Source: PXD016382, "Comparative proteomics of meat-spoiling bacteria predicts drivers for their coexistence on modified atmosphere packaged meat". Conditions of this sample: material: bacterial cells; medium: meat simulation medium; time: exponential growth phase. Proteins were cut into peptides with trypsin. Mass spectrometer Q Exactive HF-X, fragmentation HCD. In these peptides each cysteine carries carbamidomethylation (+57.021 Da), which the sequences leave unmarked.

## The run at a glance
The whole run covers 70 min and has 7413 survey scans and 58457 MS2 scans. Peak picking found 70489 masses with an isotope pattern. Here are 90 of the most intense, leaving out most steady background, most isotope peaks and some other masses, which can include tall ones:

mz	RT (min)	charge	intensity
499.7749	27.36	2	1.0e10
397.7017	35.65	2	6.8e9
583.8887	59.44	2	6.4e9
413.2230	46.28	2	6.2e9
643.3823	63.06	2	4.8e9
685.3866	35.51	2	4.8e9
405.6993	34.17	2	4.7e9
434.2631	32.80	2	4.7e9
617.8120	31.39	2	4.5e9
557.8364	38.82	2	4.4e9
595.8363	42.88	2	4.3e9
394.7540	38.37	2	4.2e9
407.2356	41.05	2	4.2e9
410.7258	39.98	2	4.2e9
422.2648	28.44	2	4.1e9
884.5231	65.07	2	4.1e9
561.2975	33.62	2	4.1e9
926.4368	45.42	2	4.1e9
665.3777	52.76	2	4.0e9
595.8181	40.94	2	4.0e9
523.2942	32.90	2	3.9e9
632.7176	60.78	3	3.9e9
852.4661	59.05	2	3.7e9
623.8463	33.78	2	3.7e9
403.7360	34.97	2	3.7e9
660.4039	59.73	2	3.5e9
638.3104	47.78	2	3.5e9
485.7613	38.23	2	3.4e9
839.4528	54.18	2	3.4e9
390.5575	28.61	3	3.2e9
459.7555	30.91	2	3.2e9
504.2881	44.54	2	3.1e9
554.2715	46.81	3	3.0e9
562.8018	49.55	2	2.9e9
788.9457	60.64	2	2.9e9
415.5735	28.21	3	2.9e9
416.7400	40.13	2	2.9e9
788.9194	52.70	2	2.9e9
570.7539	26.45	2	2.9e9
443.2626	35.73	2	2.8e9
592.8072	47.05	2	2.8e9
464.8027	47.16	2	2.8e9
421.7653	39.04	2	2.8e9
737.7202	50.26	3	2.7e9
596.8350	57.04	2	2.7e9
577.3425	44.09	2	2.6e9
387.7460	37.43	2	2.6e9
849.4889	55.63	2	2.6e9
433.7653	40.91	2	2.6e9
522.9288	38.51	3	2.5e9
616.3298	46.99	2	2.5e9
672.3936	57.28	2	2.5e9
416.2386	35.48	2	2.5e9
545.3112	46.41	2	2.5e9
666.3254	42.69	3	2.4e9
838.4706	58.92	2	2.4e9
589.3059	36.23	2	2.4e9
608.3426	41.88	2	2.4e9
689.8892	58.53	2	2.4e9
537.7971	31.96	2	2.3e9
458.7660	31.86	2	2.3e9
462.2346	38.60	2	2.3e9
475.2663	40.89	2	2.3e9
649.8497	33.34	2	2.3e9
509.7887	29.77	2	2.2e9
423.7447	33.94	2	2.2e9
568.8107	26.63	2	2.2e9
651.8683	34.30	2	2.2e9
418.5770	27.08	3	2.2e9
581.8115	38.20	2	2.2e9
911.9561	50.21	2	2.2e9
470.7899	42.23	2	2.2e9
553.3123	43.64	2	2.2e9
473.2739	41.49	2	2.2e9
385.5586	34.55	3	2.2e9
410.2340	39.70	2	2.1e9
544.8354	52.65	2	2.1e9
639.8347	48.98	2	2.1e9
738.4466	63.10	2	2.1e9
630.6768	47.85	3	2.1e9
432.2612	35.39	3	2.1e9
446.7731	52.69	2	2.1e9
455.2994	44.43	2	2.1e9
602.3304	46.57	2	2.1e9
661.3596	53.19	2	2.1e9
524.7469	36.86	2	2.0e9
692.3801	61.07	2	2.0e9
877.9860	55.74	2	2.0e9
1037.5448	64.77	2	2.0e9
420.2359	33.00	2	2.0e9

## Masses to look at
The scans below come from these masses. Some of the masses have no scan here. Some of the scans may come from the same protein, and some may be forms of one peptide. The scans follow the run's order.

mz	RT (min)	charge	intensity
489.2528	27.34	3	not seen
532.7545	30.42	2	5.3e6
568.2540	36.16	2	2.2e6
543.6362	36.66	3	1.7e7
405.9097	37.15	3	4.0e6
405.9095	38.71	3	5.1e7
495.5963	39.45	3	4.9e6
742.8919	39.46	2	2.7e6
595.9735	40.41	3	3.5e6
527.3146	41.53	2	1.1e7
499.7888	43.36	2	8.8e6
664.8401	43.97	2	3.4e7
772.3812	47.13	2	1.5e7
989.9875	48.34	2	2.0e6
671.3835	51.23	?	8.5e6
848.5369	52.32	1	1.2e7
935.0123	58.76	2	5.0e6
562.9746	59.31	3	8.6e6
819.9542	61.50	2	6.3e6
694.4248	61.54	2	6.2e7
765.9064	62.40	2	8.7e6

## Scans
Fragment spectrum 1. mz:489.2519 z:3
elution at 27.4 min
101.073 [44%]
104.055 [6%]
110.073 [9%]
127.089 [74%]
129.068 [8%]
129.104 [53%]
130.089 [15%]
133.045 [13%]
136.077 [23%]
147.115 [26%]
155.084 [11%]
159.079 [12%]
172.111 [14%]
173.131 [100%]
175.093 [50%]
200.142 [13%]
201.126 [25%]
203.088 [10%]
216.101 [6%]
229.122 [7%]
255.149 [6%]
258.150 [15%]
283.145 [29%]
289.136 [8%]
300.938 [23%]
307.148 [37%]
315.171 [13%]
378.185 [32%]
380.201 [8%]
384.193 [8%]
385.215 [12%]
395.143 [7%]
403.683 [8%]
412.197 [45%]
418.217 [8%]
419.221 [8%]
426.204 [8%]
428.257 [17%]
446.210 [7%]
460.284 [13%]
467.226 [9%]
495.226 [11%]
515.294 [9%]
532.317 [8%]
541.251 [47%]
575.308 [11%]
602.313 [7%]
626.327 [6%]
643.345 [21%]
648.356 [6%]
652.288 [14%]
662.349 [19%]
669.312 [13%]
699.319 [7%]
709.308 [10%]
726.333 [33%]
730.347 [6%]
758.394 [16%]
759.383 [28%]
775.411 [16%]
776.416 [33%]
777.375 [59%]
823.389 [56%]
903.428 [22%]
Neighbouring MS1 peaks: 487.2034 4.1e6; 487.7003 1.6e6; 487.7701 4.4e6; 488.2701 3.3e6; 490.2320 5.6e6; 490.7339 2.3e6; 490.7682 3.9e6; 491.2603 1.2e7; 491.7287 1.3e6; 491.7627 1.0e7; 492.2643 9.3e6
Ions assigned: 147.115 is y1, 307.148 is y2, 378.185 is y3, 541.251 is y4, 669.312 is y5, 726.333 is y6, 823.389 is y7, 412.197 is y7^2, 200.142 is b2, 315.171 is b3, 428.257 is b4, 515.294 is b5, 258.150 is b5^2, 643.345 is b6, 129.104 is y1-H2O, 130.089 is y1-NH3, 289.136 is y2-H2O, 652.288 is y5-NH3, 709.308 is y6-NH3, 403.683 is y7-NH3^2, 626.327 is b6-NH3, 283.145 is int QPG, 395.143 is int YAC, 446.210 is int PGQY, 101.073 is imm. Q, 133.045 is imm. C(cam), 136.077 is imm. Y
ID: AKDLSQPGQYACK
Confidence: good
From: Phosphate propanoyltransferase (BTBSAS_20037, A0A1D2KHY3)

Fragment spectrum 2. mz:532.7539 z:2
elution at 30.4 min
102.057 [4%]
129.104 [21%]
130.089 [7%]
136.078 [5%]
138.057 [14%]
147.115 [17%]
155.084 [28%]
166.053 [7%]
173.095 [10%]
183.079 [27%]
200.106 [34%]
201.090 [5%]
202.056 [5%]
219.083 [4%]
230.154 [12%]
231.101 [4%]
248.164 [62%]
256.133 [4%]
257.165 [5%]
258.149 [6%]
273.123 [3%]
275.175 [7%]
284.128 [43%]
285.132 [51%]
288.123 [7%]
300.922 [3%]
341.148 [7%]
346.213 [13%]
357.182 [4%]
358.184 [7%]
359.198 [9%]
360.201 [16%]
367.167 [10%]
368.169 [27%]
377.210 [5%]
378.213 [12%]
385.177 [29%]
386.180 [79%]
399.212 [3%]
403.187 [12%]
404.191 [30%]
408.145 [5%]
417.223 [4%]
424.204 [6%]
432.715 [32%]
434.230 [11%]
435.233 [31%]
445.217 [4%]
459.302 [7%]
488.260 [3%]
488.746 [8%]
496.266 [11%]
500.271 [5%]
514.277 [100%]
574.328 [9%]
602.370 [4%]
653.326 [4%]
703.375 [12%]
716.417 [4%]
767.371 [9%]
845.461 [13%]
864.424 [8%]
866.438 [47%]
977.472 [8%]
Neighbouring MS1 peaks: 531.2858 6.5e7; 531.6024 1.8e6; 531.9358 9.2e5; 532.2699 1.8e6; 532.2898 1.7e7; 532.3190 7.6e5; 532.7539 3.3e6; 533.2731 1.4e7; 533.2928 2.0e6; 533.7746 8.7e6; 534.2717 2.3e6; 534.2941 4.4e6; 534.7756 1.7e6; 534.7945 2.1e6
Ions assigned: 147.115 is y1, 248.164 is y2, 653.326 is y5, 767.371 is y6, 864.424 is y7, 432.715 is y7^2, 201.090 is b2, 129.104 is y1-H2O, 130.089 is y1-NH3, 230.154 is y2-H2O, 424.204 is y7-NH3^2, 183.079 is b2-H2O, 102.057 is a1, 173.095 is a2
ID: EAPNEEFTK
Confidence: fair
Close rivals: EAPNEFETK (speculative)
The peaks leave doubt about the order of one residue pair.
From: UvrABC system protein C (uvrC, A0A1D2JQY3), if the peptide is right

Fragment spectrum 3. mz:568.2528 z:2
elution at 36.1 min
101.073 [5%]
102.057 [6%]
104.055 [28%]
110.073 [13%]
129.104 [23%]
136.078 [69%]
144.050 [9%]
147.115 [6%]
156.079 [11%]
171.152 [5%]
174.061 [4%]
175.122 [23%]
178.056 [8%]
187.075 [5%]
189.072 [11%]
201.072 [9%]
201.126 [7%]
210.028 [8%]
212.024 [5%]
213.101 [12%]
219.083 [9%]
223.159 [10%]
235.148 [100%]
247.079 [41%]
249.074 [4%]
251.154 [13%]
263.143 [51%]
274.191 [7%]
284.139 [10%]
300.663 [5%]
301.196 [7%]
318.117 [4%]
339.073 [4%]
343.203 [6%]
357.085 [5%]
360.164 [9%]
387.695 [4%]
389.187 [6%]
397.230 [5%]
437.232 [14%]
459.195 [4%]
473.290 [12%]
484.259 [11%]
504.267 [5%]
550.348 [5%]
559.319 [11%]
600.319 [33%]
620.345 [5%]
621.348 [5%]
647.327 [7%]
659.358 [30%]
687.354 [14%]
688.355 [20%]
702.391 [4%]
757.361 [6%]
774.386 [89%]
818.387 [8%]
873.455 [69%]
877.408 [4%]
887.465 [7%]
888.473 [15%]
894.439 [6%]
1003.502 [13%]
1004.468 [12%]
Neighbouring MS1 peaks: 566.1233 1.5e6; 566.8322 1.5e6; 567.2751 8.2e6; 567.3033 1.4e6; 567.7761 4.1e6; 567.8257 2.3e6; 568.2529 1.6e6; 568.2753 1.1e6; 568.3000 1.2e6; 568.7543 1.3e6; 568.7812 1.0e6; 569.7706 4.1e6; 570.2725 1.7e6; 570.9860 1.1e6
Ions assigned: 156.079 is y1, 213.101 is y2, 284.139 is y3, 484.259 is y5, 647.327 is y6, 818.387 is y8, 189.072 is b2, 318.117 is b3, 102.057 is imm. E, 104.055 is imm. M, 110.073 is imm. H, 136.078 is imm. Y
ID: MGEGNYSLAGH
Confidence: good
From: Class A sortase (CNY62_08550, A0A1D2LW14)

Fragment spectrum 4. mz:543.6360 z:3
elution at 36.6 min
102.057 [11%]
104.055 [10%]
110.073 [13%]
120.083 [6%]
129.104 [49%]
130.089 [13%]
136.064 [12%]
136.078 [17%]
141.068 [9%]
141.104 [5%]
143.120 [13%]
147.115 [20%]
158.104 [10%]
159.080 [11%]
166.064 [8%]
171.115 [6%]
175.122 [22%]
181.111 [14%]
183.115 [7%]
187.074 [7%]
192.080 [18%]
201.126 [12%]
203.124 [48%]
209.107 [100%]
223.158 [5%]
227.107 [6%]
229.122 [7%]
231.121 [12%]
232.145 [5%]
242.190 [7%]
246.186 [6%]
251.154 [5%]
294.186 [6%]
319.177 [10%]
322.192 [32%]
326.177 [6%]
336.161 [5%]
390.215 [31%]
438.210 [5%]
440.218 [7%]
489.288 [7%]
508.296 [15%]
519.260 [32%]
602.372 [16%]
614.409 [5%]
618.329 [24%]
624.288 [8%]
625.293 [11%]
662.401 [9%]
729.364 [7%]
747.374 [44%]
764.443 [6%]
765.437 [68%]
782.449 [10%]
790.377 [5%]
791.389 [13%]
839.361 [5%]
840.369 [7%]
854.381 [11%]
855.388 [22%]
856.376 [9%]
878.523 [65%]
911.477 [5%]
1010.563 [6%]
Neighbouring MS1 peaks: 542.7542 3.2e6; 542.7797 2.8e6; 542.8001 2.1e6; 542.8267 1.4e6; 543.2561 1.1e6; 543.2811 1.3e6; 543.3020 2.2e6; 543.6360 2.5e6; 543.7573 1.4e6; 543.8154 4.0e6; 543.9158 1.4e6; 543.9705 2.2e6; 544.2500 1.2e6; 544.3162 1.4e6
Ions assigned: 175.122 is y1, 232.145 is y2, 319.177 is y3, 390.215 is y4, 519.260 is y5, 618.329 is y6, 747.374 is y7, 242.190 is b2, 782.449 is b7, 1010.563 is b9, 729.364 is y7-H2O, 764.443 is b7-H2O, 326.177 is int PEV, 440.218 is int PEVN, 102.057 is imm. E
ID: IKPEVNTVEVEASGR isolated at M+1
Confidence: firm
From: Phosphate propanoyltransferase (BTBSAS_20037, A0A1D2KHY3)

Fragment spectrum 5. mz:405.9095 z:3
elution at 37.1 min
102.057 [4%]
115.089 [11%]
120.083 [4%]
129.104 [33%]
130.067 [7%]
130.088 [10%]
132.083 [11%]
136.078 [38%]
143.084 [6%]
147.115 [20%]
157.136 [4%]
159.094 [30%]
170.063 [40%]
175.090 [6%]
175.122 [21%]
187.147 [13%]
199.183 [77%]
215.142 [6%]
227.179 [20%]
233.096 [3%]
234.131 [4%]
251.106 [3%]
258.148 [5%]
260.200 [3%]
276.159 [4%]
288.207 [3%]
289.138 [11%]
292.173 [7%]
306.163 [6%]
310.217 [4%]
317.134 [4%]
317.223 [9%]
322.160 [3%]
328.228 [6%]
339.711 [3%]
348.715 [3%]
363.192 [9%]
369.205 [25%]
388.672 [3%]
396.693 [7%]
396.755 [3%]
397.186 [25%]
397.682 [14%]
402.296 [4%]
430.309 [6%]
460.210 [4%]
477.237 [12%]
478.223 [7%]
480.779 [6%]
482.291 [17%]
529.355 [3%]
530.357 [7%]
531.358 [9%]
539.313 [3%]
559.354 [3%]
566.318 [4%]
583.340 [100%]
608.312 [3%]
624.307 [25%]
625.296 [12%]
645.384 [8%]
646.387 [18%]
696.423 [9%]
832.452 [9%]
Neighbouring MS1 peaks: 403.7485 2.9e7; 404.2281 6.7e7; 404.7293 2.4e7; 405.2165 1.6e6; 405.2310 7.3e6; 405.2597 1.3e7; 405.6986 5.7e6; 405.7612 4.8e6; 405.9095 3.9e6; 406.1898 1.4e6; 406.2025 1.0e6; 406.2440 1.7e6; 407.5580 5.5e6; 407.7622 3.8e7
Ions assigned: no ion series assigned
ID: unassigned

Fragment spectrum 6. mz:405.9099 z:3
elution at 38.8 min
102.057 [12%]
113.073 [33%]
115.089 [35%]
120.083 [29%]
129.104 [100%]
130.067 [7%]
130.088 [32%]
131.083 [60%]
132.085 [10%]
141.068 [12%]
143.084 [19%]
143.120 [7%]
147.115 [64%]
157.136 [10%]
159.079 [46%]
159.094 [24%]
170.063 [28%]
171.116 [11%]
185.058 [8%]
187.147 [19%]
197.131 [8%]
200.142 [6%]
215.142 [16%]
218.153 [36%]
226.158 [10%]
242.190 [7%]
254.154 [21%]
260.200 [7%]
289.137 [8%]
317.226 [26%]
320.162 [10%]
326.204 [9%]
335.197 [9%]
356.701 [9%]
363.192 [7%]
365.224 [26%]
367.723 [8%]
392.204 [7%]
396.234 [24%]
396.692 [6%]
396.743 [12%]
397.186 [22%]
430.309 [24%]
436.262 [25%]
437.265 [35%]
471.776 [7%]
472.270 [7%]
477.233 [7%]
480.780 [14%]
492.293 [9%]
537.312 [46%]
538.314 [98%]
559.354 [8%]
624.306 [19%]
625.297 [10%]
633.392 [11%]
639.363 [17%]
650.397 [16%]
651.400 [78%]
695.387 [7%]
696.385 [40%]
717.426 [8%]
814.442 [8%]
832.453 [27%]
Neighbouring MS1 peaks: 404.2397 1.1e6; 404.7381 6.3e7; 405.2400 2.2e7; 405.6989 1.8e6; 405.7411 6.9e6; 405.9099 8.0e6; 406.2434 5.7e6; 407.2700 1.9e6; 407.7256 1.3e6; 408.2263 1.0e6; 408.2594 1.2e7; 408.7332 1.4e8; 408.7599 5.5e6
Ions assigned: 147.115 is y1, 218.153 is y2, 480.780 is y9^2, 143.084 is b2, 129.104 is y1-H2O, 130.088 is y1-NH3, 200.142 is y2-H2O, 471.776 is y9-H2O^2, 472.270 is y9-NH3^2, 115.089 is a2
ID: AALLSNLTVDAK
Confidence: fair
From: Cell surface protein (CKN69_05885, A0A2R8A365, Carnobacterium divergens), if the peptide is right
Apparently also in the isolation window: GTLTAFAK (2+), giving 159.079 is b2, 365.224 is y3, 436.262 is y4, 537.312 is y5, 650.397 is y6

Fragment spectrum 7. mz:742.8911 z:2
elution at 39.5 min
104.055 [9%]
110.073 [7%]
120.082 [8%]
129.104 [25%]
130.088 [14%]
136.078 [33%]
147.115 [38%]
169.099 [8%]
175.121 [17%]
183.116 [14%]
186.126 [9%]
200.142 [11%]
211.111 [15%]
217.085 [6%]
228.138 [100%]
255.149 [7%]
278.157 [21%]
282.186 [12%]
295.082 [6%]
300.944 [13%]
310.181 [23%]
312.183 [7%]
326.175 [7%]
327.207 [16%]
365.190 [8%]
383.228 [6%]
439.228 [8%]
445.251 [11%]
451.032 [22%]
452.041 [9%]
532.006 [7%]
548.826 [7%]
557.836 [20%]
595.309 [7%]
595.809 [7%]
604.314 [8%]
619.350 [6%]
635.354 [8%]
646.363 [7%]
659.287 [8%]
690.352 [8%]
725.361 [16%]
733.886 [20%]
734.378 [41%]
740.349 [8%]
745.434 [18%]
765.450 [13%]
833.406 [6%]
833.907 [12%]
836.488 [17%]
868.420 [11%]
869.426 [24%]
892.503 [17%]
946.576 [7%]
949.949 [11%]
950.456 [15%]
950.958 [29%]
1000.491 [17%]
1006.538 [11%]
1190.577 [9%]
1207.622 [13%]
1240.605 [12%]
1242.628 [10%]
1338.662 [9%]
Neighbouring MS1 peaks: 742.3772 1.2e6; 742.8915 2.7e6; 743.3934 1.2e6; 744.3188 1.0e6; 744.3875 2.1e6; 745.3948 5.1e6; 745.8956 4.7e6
Ions assigned: 147.115 is y1, 278.157 is y2, 365.190 is y3, 740.349 is y6, 646.363 is b6, 745.434 is b7, 892.503 is b8, 1006.538 is b9, 1207.622 is b11, 604.314 is b11^2, 1338.662 is b12, 129.104 is y1-H2O, 130.088 is y1-NH3, 595.309 is b11-H2O^2, 595.809 is b11-NH3^2, 733.886 is precursor-H2O^2, 734.378 is precursor-NH3^2, 104.055 is imm. M, 120.082 is imm. F
ID: RLSTTSVFNNSMK
Confidence: firm
From: Class A sortase (CNY62_08550, A0A1D2LW14)

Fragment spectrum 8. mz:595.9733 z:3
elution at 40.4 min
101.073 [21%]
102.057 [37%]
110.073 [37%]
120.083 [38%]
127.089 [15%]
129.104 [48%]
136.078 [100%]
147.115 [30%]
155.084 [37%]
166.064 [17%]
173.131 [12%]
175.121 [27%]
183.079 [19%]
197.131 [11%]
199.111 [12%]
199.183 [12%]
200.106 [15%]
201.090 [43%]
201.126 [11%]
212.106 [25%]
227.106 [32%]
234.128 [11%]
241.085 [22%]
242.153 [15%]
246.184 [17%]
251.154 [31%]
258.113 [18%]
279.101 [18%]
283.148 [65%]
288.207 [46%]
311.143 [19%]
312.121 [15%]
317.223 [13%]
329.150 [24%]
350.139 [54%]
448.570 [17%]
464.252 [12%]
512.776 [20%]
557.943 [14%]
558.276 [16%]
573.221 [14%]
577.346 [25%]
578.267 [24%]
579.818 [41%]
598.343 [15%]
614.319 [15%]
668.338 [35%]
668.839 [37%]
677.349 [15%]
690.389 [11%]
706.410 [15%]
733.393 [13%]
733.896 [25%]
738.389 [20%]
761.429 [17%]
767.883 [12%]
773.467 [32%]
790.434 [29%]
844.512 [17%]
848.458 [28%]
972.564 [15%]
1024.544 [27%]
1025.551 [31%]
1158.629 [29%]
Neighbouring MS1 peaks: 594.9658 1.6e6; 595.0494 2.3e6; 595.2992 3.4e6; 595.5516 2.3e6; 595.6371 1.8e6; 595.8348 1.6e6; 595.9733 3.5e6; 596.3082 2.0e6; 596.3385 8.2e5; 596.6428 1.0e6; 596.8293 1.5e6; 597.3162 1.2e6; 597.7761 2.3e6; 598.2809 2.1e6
Ions assigned: 147.115 is y1, 690.389 is y6, 761.429 is y7, 848.458 is y8, 1158.629 is y11, 579.818 is y11^2, 738.389 is y14^2, 311.143 is b2, 129.104 is y1-H2O, 283.148 is a2, 102.057 is imm. E, 120.083 is imm. F, 136.078 is imm. Y
ID: YFGPYPNVSAANETKK
Confidence: good
From: UvrABC system protein C (uvrC, A0A1D2JQY3)

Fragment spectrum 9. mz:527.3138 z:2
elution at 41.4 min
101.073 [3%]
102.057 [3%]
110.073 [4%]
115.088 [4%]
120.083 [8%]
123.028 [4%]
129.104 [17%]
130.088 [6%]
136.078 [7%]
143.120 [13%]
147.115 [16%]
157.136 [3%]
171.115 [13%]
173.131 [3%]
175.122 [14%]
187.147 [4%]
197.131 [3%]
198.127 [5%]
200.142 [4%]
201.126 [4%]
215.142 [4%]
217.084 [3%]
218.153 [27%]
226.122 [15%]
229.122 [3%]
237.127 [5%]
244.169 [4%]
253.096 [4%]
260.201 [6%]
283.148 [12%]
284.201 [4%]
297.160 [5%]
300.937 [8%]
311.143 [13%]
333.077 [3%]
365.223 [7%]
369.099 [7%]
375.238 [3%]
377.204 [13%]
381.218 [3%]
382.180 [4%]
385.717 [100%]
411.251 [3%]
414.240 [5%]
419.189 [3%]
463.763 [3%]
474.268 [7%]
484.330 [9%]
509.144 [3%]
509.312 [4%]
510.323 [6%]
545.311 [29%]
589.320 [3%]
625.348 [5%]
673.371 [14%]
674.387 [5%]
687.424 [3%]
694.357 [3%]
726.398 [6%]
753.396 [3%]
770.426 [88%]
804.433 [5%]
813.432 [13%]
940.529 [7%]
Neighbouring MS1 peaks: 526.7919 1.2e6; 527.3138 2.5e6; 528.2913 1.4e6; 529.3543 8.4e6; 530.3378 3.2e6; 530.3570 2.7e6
Ions assigned: 175.122 is y1, 474.268 is y4, 545.311 is y5, 673.371 is y6, 770.426 is y7, 385.717 is y7^2, 940.529 is y9, 171.115 is b2, 284.201 is b3, 509.312 is b5, 753.396 is y7-NH3, 377.204 is y7-NH3^2, 143.120 is a2, 198.127 is int PQ-CO, 201.126 is int VE-CO, 226.122 is int PQ, 229.122 is int VE, 297.160 is int PQA, 101.073 is imm. Q, 102.057 is imm. E
ID: IGIPQAAVER
Confidence: firm
From: UvrABC system protein C (uvrC, A0A1D2JQY3)

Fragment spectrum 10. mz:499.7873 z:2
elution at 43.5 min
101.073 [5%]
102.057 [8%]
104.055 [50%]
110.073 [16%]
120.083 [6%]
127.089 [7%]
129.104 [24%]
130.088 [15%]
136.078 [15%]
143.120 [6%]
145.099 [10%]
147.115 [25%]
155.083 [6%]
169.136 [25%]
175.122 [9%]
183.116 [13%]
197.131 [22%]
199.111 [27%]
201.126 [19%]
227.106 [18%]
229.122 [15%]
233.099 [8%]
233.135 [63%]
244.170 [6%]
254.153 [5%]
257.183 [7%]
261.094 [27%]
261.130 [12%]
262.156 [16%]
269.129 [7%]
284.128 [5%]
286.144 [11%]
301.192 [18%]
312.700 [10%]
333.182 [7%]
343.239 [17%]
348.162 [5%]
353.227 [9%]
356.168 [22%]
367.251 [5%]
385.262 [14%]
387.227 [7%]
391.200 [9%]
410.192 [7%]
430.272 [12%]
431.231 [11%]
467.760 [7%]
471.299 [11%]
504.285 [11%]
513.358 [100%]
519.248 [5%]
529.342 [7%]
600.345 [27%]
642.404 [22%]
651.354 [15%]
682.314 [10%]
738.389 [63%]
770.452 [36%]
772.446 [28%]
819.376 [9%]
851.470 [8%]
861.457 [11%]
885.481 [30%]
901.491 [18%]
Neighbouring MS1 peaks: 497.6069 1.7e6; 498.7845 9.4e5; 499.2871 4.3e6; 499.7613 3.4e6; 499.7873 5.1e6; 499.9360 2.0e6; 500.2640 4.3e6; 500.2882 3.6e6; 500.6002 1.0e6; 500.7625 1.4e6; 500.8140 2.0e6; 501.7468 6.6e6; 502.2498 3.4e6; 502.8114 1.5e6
Ions assigned: 147.115 is y1, 244.170 is y2, 301.192 is y3, 471.299 is y5, 600.345 is y6, 770.452 is y8, 885.481 is y9, 229.122 is b2, 286.144 is b3, 129.104 is y1-H2O, 130.088 is y1-NH3, 201.126 is a2, 102.057 is imm. E
ID: LDGIEGIGPK
Confidence: firm
From: UvrABC system protein C (uvrC, A0A1D2JQY3)

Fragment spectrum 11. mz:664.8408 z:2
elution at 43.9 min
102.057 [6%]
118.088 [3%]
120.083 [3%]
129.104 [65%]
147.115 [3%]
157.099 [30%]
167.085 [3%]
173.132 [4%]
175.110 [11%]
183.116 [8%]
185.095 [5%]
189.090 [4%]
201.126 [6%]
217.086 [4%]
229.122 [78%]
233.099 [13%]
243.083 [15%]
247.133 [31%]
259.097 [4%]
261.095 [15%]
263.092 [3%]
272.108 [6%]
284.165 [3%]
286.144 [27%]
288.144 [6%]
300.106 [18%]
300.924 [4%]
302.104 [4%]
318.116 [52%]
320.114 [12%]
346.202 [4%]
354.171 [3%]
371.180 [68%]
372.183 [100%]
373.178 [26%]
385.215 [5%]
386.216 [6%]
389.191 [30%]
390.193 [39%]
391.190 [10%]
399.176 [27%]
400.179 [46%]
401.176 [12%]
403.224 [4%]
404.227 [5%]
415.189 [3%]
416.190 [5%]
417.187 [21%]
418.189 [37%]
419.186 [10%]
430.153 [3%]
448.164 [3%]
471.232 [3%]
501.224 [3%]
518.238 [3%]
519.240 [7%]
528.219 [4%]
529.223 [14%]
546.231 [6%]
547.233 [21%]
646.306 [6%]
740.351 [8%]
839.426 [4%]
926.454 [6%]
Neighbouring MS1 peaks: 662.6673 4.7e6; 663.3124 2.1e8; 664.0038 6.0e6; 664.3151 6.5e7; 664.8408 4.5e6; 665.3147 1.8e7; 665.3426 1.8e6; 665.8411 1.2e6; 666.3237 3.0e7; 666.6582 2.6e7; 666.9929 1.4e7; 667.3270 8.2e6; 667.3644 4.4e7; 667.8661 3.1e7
Ions assigned: 147.115 is y1, 740.351 is y6, 839.426 is y7, 926.454 is y8, 201.126 is b2, 403.224 is b4, 129.104 is y1-H2O, 183.116 is b2-H2O, 284.165 is b3-H2O, 385.215 is b4-H2O, 173.132 is a2, 120.083 is imm. F
ID: LSTTSVFNNSMK
Confidence: good
From: Class A sortase (CNY62_08550, A0A1D2LW14)

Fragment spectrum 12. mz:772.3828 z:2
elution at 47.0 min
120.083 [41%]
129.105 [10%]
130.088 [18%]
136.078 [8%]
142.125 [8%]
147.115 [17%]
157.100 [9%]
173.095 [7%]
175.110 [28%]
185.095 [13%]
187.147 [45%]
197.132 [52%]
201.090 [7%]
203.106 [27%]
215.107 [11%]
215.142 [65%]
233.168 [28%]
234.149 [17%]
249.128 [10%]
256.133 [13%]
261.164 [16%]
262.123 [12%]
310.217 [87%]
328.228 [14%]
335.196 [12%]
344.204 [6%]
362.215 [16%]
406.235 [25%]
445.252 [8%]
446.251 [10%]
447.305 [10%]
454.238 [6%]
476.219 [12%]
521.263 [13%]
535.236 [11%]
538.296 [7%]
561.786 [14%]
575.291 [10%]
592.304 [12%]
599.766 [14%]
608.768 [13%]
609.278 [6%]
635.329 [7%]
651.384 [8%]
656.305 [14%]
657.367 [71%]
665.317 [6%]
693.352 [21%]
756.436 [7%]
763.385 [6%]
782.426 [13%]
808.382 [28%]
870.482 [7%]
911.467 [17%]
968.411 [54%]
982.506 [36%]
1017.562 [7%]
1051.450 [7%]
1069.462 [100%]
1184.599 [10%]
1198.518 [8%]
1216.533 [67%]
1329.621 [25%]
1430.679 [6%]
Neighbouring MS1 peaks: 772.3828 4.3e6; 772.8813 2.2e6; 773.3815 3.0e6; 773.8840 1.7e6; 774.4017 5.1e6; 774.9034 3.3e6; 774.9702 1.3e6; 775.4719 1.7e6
Ions assigned: 147.115 is y1, 234.149 is y2, 335.196 is y3, 406.235 is y4, 521.263 is y5, 592.304 is y6, 693.352 is y7, 808.382 is y8, 968.411 is y9, 1069.462 is y10, 535.236 is y10^2, 1216.533 is y11, 608.768 is y11^2, 1329.621 is y12, 665.317 is y12^2, 1430.679 is y13, 215.142 is b2, 328.228 is b3, 129.105 is y1-H2O, 130.088 is y1-NH3, 1051.450 is y10-H2O, 1198.518 is y11-H2O, 599.766 is y11-H2O^2, 656.305 is y12-H2O^2, 197.132 is b2-H2O, 310.217 is b3-H2O, 187.147 is a2, 173.095 is int TA, 233.168 is int LF-CO, 249.128 is int FT, 261.164 is int LF, 344.204 is int TLF-H2O, 362.215 is int TLF, 120.083 is imm. F
ID: ITLFTCDTADATSK
Confidence: firm
From: Class A sortase (CNY62_08550, A0A1D2LW14)

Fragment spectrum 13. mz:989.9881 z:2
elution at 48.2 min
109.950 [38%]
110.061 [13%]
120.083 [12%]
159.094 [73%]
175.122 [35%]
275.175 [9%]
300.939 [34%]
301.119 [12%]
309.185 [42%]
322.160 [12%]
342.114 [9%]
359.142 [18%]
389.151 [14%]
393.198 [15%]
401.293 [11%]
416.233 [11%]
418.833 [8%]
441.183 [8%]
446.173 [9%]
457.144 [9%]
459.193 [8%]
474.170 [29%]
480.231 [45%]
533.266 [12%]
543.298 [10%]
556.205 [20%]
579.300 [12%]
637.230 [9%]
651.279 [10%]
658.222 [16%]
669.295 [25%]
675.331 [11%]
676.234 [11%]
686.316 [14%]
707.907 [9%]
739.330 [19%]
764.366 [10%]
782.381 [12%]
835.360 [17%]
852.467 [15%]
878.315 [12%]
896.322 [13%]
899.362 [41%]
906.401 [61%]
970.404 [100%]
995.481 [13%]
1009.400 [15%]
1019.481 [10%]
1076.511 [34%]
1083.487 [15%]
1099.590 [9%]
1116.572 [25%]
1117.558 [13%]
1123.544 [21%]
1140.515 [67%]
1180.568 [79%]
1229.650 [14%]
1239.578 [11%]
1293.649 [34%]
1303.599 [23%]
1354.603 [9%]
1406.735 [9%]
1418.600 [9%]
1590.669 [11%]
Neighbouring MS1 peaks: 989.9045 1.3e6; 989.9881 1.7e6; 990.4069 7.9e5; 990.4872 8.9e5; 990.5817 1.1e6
Ions assigned: 275.175 is y2, 533.266 is y4, 995.481 is y8, 1123.544 is y10, 1180.568 is y11, 1293.649 is y12, 1406.735 is y13, 459.193 is b5, 686.316 is b7, 1116.572 is y11-CH4SO, 1229.650 is y12-CH4SO, 441.183 is b5-H2O, 556.205 is b6-NH3, 669.295 is b7-NH3, 782.381 is b8-NH3
ID: GTNDANLLGGATTM(+15.99)LEEQK
Confidence: good
From: Class A sortase (CNY62_08550, A0A1D2LW14)
Apparently also in the isolation window: SDWGDDYGIACCVSAM(+15.99)R (2+), giving 175.122 is y1, 322.160 is y2, 389.151 is b3, 393.198 is y3, 446.173 is b4, 480.231 is y4, 579.300 is y5, 739.330 is y6, 899.362 is y7, 970.404 is y8, 1009.400 is b9, 1083.487 is y9, 1140.515 is y10, 1418.600 is y12

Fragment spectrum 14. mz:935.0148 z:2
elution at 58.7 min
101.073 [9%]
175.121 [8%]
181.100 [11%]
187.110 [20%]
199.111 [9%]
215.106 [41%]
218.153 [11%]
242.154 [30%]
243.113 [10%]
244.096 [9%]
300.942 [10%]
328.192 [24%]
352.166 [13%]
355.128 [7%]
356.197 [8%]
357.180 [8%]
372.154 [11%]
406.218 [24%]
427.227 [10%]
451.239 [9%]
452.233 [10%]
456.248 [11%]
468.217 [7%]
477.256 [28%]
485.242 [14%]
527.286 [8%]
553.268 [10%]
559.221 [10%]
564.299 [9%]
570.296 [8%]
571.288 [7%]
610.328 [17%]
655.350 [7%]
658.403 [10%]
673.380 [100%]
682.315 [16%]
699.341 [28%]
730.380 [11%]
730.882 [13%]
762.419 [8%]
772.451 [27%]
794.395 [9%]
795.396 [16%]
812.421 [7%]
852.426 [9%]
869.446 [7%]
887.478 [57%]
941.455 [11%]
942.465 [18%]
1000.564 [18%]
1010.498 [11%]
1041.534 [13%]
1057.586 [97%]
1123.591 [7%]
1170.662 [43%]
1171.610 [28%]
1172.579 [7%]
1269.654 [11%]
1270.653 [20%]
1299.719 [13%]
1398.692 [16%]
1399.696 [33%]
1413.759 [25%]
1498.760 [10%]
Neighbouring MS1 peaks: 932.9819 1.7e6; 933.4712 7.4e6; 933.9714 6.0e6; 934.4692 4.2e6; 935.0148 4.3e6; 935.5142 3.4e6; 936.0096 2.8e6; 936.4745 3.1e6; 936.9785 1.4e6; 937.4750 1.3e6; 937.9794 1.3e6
Ions assigned: 218.153 is y2, 406.218 is y4, 477.256 is y5, 673.380 is y7, 772.451 is y8, 887.478 is y9, 1000.564 is y10, 1057.586 is y11, 1170.662 is y12, 1299.719 is y13, 1413.759 is y14, 215.106 is b2, 328.192 is b3, 456.248 is b4, 570.296 is b5, 699.341 is b6, 812.421 is b7, 869.446 is b8, 553.268 is b5-NH3, 682.315 is b6-NH3, 795.396 is b7-NH3, 852.426 is b8-NH3, 187.110 is a2, 242.154 is int LQ, 243.113 is int QN, 244.096 is int NE, 356.197 is int LQN, 357.180 is int NEL, 372.154 is int QNE, 485.242 is int LQNE, 101.073 is imm. Q
ID: DVLQNELGIDVPVAGMAK
Confidence: good
From: UvrABC system protein C (uvrC, A0A1D2JQY3)
Apparently also in the isolation window: GLSDVEFIAAYSSDLQR (2+), giving 175.121 is y1, 1010.498 is y9, 1123.591 is y10, 1270.653 is y11, 1399.696 is y12

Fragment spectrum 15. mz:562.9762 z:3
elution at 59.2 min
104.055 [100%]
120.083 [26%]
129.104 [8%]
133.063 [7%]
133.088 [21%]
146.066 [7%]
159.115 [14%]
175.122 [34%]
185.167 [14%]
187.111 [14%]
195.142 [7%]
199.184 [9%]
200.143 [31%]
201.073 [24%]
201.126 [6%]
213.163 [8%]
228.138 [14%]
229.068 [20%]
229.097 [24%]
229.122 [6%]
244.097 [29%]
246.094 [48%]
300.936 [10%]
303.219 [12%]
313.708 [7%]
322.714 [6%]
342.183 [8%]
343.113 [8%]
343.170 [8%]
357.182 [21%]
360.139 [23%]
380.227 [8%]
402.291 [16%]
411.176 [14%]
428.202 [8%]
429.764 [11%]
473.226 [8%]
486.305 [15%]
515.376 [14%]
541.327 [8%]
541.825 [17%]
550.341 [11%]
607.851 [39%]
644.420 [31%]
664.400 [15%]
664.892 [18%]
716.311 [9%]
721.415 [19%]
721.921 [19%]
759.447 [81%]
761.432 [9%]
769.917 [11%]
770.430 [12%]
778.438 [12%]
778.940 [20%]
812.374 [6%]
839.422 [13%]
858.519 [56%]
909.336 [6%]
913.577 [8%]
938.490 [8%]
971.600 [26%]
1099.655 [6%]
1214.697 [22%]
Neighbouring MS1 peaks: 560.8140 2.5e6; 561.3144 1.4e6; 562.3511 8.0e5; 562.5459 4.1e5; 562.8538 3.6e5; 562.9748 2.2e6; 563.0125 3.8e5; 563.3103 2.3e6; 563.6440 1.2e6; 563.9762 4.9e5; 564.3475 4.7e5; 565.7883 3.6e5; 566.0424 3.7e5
Ions assigned: 175.122 is y1, 303.219 is y2, 402.291 is y3, 515.376 is y4, 644.420 is y5, 322.714 is y5^2, 759.447 is y6, 380.227 is y6^2, 858.519 is y7, 429.764 is y7^2, 971.600 is y8, 486.305 is y8^2, 1099.655 is y9, 550.341 is y9^2, 1214.697 is y10, 607.851 is y10^2, 664.400 is y11^2, 721.415 is y12^2, 778.438 is y13^2, 246.094 is b2, 360.139 is b3, 473.226 is b4, 716.311 is b6, 313.708 is y5-H2O^2, 541.327 is y9-H2O^2, 541.825 is y9-NH3^2, 769.917 is y13-NH3^2, 229.068 is b2-NH3, 343.113 is b3-NH3, 812.374 is b7-NH3, 185.167 is int LV-CO, 200.143 is int NI-CO, 201.126 is int ID-CO, 213.163 is int LV, 228.138 is int NI, 229.097 is int NN, 229.122 is int ID, 244.097 is int DQ, 342.183 is int NNI, 357.182 is int IDQ, 104.055 is imm. M, 721.921 is y12^2 M+1, 778.940 is y13^2 M+1
ID: MNNIDQLVDEIVKR
Confidence: firm
From: Phosphate propanoyltransferase (BTBSAS_20037, A0A1D2KHY3)

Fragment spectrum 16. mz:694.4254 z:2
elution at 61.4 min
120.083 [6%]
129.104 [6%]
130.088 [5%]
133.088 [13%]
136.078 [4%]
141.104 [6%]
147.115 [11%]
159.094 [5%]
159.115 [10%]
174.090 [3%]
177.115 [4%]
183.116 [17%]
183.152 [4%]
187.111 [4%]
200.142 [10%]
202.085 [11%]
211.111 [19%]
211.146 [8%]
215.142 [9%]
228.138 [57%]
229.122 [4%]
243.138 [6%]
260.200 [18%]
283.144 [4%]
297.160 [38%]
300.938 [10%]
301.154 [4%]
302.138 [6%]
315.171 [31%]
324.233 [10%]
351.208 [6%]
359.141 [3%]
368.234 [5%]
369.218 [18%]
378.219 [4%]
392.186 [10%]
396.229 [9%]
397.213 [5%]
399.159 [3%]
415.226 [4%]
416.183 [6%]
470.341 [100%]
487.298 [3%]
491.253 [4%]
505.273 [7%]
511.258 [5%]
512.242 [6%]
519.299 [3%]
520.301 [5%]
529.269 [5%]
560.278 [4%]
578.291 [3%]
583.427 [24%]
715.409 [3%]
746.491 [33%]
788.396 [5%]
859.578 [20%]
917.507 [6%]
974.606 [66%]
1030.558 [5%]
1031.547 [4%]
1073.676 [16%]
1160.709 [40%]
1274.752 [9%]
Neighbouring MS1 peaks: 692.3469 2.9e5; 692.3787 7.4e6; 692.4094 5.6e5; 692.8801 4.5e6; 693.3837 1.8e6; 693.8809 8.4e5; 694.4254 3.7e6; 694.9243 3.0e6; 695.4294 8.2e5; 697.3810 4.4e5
Ions assigned: 147.115 is y1, 260.200 is y2, 470.341 is y4, 583.427 is y5, 746.491 is y6, 859.578 is y7, 974.606 is y8, 1073.676 is y9, 1160.709 is y10, 1274.752 is y11, 228.138 is b2, 315.171 is b3, 529.269 is b5, 129.104 is y1-H2O, 130.088 is y1-NH3, 211.111 is b2-NH3, 297.160 is b3-H2O, 396.229 is b4-H2O, 397.213 is b4-NH3, 511.258 is b5-H2O, 512.242 is b5-NH3, 788.396 is b7-NH3, 200.142 is a2, 159.115 is int SV-CO, 174.090 is int NS-CO, 183.152 is int LP-CO, 187.111 is int SV, 202.085 is int NS, 211.146 is int LP, 229.122 is int DL, 283.144 is int NSV-H2O, 301.154 is int NSV, 302.138 is int SVD, 324.233 is int LPI, 392.186 is int DLY, 415.226 is int SVDL, 416.183 is int NSVD, 487.298 is int LYLP, 491.253 is int VDLY, 505.273 is int DLYL, 136.078 is imm. Y
ID: INSVDLYLPILK
Confidence: firm
From: Class A sortase (CNY62_08550, A0A1D2LW14)

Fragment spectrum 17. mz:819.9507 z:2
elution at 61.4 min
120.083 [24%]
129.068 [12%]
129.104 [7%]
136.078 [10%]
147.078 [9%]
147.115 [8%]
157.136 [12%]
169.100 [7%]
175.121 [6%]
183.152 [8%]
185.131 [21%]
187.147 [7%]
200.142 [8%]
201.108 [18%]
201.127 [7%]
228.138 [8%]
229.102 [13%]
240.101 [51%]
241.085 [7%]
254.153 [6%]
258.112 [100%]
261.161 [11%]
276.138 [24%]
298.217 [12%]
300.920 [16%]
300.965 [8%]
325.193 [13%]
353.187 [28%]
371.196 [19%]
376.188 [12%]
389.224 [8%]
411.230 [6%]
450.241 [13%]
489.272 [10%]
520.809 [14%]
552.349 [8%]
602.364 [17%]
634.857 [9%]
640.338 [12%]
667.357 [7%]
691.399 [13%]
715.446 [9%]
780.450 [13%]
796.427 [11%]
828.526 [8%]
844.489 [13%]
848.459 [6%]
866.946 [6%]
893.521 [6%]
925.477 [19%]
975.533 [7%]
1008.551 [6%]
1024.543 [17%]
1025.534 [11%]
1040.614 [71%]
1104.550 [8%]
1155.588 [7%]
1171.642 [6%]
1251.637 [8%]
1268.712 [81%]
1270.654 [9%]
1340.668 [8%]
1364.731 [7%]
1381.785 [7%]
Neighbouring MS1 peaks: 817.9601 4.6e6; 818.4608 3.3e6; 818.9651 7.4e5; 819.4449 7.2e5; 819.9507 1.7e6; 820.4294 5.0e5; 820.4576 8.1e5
Ions assigned: 147.115 is y1, 261.161 is y3, 376.188 is y4, 489.272 is y5, 602.364 is y6, 715.446 is y7, 828.526 is y8, 1040.614 is y10, 520.809 is y10^2, 1171.642 is y11, 1268.712 is y12, 634.857 is y12^2, 1381.785 is y13, 691.399 is y13^2, 258.112 is b2, 371.196 is b3, 129.104 is y1-H2O, 240.101 is b2-H2O, 241.085 is b2-NH3, 353.187 is b3-H2O, 450.241 is b4-H2O, 201.108 is int PM-CO, 229.102 is int PM, 552.349 is int PDLIL, 667.357 is int PMPDLI
ID: EQLPMPDLILIDGGK
Confidence: good
From: UvrABC system protein C (uvrC, A0A1D2JQY3)

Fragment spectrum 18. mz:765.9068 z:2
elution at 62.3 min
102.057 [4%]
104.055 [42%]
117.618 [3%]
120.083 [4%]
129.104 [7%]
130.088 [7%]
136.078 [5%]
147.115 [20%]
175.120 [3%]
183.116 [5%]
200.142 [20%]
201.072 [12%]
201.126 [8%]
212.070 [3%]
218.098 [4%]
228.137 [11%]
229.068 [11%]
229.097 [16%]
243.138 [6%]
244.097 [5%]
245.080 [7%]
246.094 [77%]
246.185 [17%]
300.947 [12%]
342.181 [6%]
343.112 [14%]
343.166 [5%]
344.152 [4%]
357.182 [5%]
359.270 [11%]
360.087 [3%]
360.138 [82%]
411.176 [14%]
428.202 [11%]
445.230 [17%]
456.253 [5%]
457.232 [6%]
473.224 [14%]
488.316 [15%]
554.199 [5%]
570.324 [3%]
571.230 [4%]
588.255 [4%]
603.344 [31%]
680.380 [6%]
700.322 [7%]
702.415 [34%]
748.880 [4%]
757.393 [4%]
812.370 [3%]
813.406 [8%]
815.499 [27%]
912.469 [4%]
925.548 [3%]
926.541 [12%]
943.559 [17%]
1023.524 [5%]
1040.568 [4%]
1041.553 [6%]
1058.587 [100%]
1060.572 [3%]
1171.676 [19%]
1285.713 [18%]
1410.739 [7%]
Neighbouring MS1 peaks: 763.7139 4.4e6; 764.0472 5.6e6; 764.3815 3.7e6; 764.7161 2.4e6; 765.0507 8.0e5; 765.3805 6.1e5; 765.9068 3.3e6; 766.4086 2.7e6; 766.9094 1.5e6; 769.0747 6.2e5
Against scan 15, the neutral mass is about 156.11 Da lighter. Shared peaks include scan 15's b2, b3 and b4. Moved by the same mass: scan 15's y2 to 147.115 (y1 here), y3 to 246.185 (y2 here), y4 to 359.270 (y3 here), y5 to 488.316 (y4 here), y6 to 603.344 (y5 here).
Ions assigned: 147.115 is y1, 246.185 is y2, 359.270 is y3, 488.316 is y4, 603.344 is y5, 702.415 is y6, 815.499 is y7, 943.559 is y8, 1058.587 is y9, 1171.676 is y10, 1285.713 is y11, 246.094 is b2, 360.138 is b3, 473.224 is b4, 588.255 is b5, 129.104 is y1-H2O, 130.088 is y1-NH3, 925.548 is y8-H2O, 926.541 is y8-NH3, 1040.568 is y9-H2O, 1041.553 is y9-NH3, 229.068 is b2-NH3, 343.112 is b3-NH3, 571.230 is b5-NH3, 812.370 is b7-NH3, 218.098 is a2, 445.230 is a4, 757.393 is precursor-NH3^2, 200.142 is int NI-CO, 228.137 is int NI, 229.097 is int NN, 243.138 is int EI, 244.097 is int DQ, 245.080 is int DE, 342.181 is int NNI, 343.166 is int NID, 344.152 is int VDE, 357.182 is int IDQ, 456.253 is int DQLV, 102.057 is imm. E, 104.055 is imm. M
ID: MNNIDQLVDEIVK
Confidence: firm
From: Phosphate propanoyltransferase (BTBSAS_20037, A0A1D2KHY3)

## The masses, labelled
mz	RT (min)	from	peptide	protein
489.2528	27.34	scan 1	AKDLSQPGQYACK	Phosphate propanoyltransferase (A0A1D2KHY3)
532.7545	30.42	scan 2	EAPNEEFTK (uncertain)	uvrC, if the peptide is right
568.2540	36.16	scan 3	MGEGNYSLAGH	Class A sortase (A0A1D2LW14)
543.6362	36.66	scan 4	IKPEVNTVEVEASGR isolated at M+1	Phosphate propanoyltransferase (A0A1D2KHY3)
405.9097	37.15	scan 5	not assigned	-
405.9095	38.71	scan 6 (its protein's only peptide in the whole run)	AALLSNLTVDAK (uncertain)	Cell surface protein (A0A2R8A365), if the peptide is right (rests on one peptide)
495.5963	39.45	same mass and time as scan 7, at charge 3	RLSTTSVFNNSMK	Class A sortase (A0A1D2LW14)
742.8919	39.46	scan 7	RLSTTSVFNNSMK	Class A sortase (A0A1D2LW14)
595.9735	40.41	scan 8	YFGPYPNVSAANETKK	uvrC
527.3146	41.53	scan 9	IGIPQAAVER	uvrC
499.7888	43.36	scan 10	LDGIEGIGPK	uvrC
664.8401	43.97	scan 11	LSTTSVFNNSMK	Class A sortase (A0A1D2LW14)
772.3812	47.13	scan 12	ITLFTCDTADATSK	Class A sortase (A0A1D2LW14)
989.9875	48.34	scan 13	GTNDANLLGGATTM(+15.99)LEEQK	Class A sortase (A0A1D2LW14)
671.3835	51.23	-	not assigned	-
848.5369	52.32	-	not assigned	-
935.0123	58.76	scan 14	DVLQNELGIDVPVAGMAK	uvrC
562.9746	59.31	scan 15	MNNIDQLVDEIVKR	Phosphate propanoyltransferase (A0A1D2KHY3)
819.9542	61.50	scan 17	EQLPMPDLILIDGGK	uvrC
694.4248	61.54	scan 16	INSVDLYLPILK	Class A sortase (A0A1D2LW14)
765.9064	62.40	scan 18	MNNIDQLVDEIVK	Phosphate propanoyltransferase (A0A1D2KHY3)

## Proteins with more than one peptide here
- Scans 1, 4, 15 and 18: 4 peptides of Phosphate propanoyltransferase (BTBSAS_20037, A0A1D2KHY3). These scans cover residues 1-29 and 51-63 of its 211 residues.
- Scans 3, 7, 11, 12, 13 and 16: 6 peptides of Class A sortase (CNY62_08550, A0A1D2LW14). These scans cover residues 71-83, 95-136 and 192-205 of its 220 residues.
- Scans 8, 9, 10, 14 and 17: 5 peptides of UvrABC system protein C (uvrC, A0A1D2JQY3). These scans cover residues 125-140, 442-456, 464-481, 539-548 and 574-583 of its 590 residues. Scan 2 may belong here too.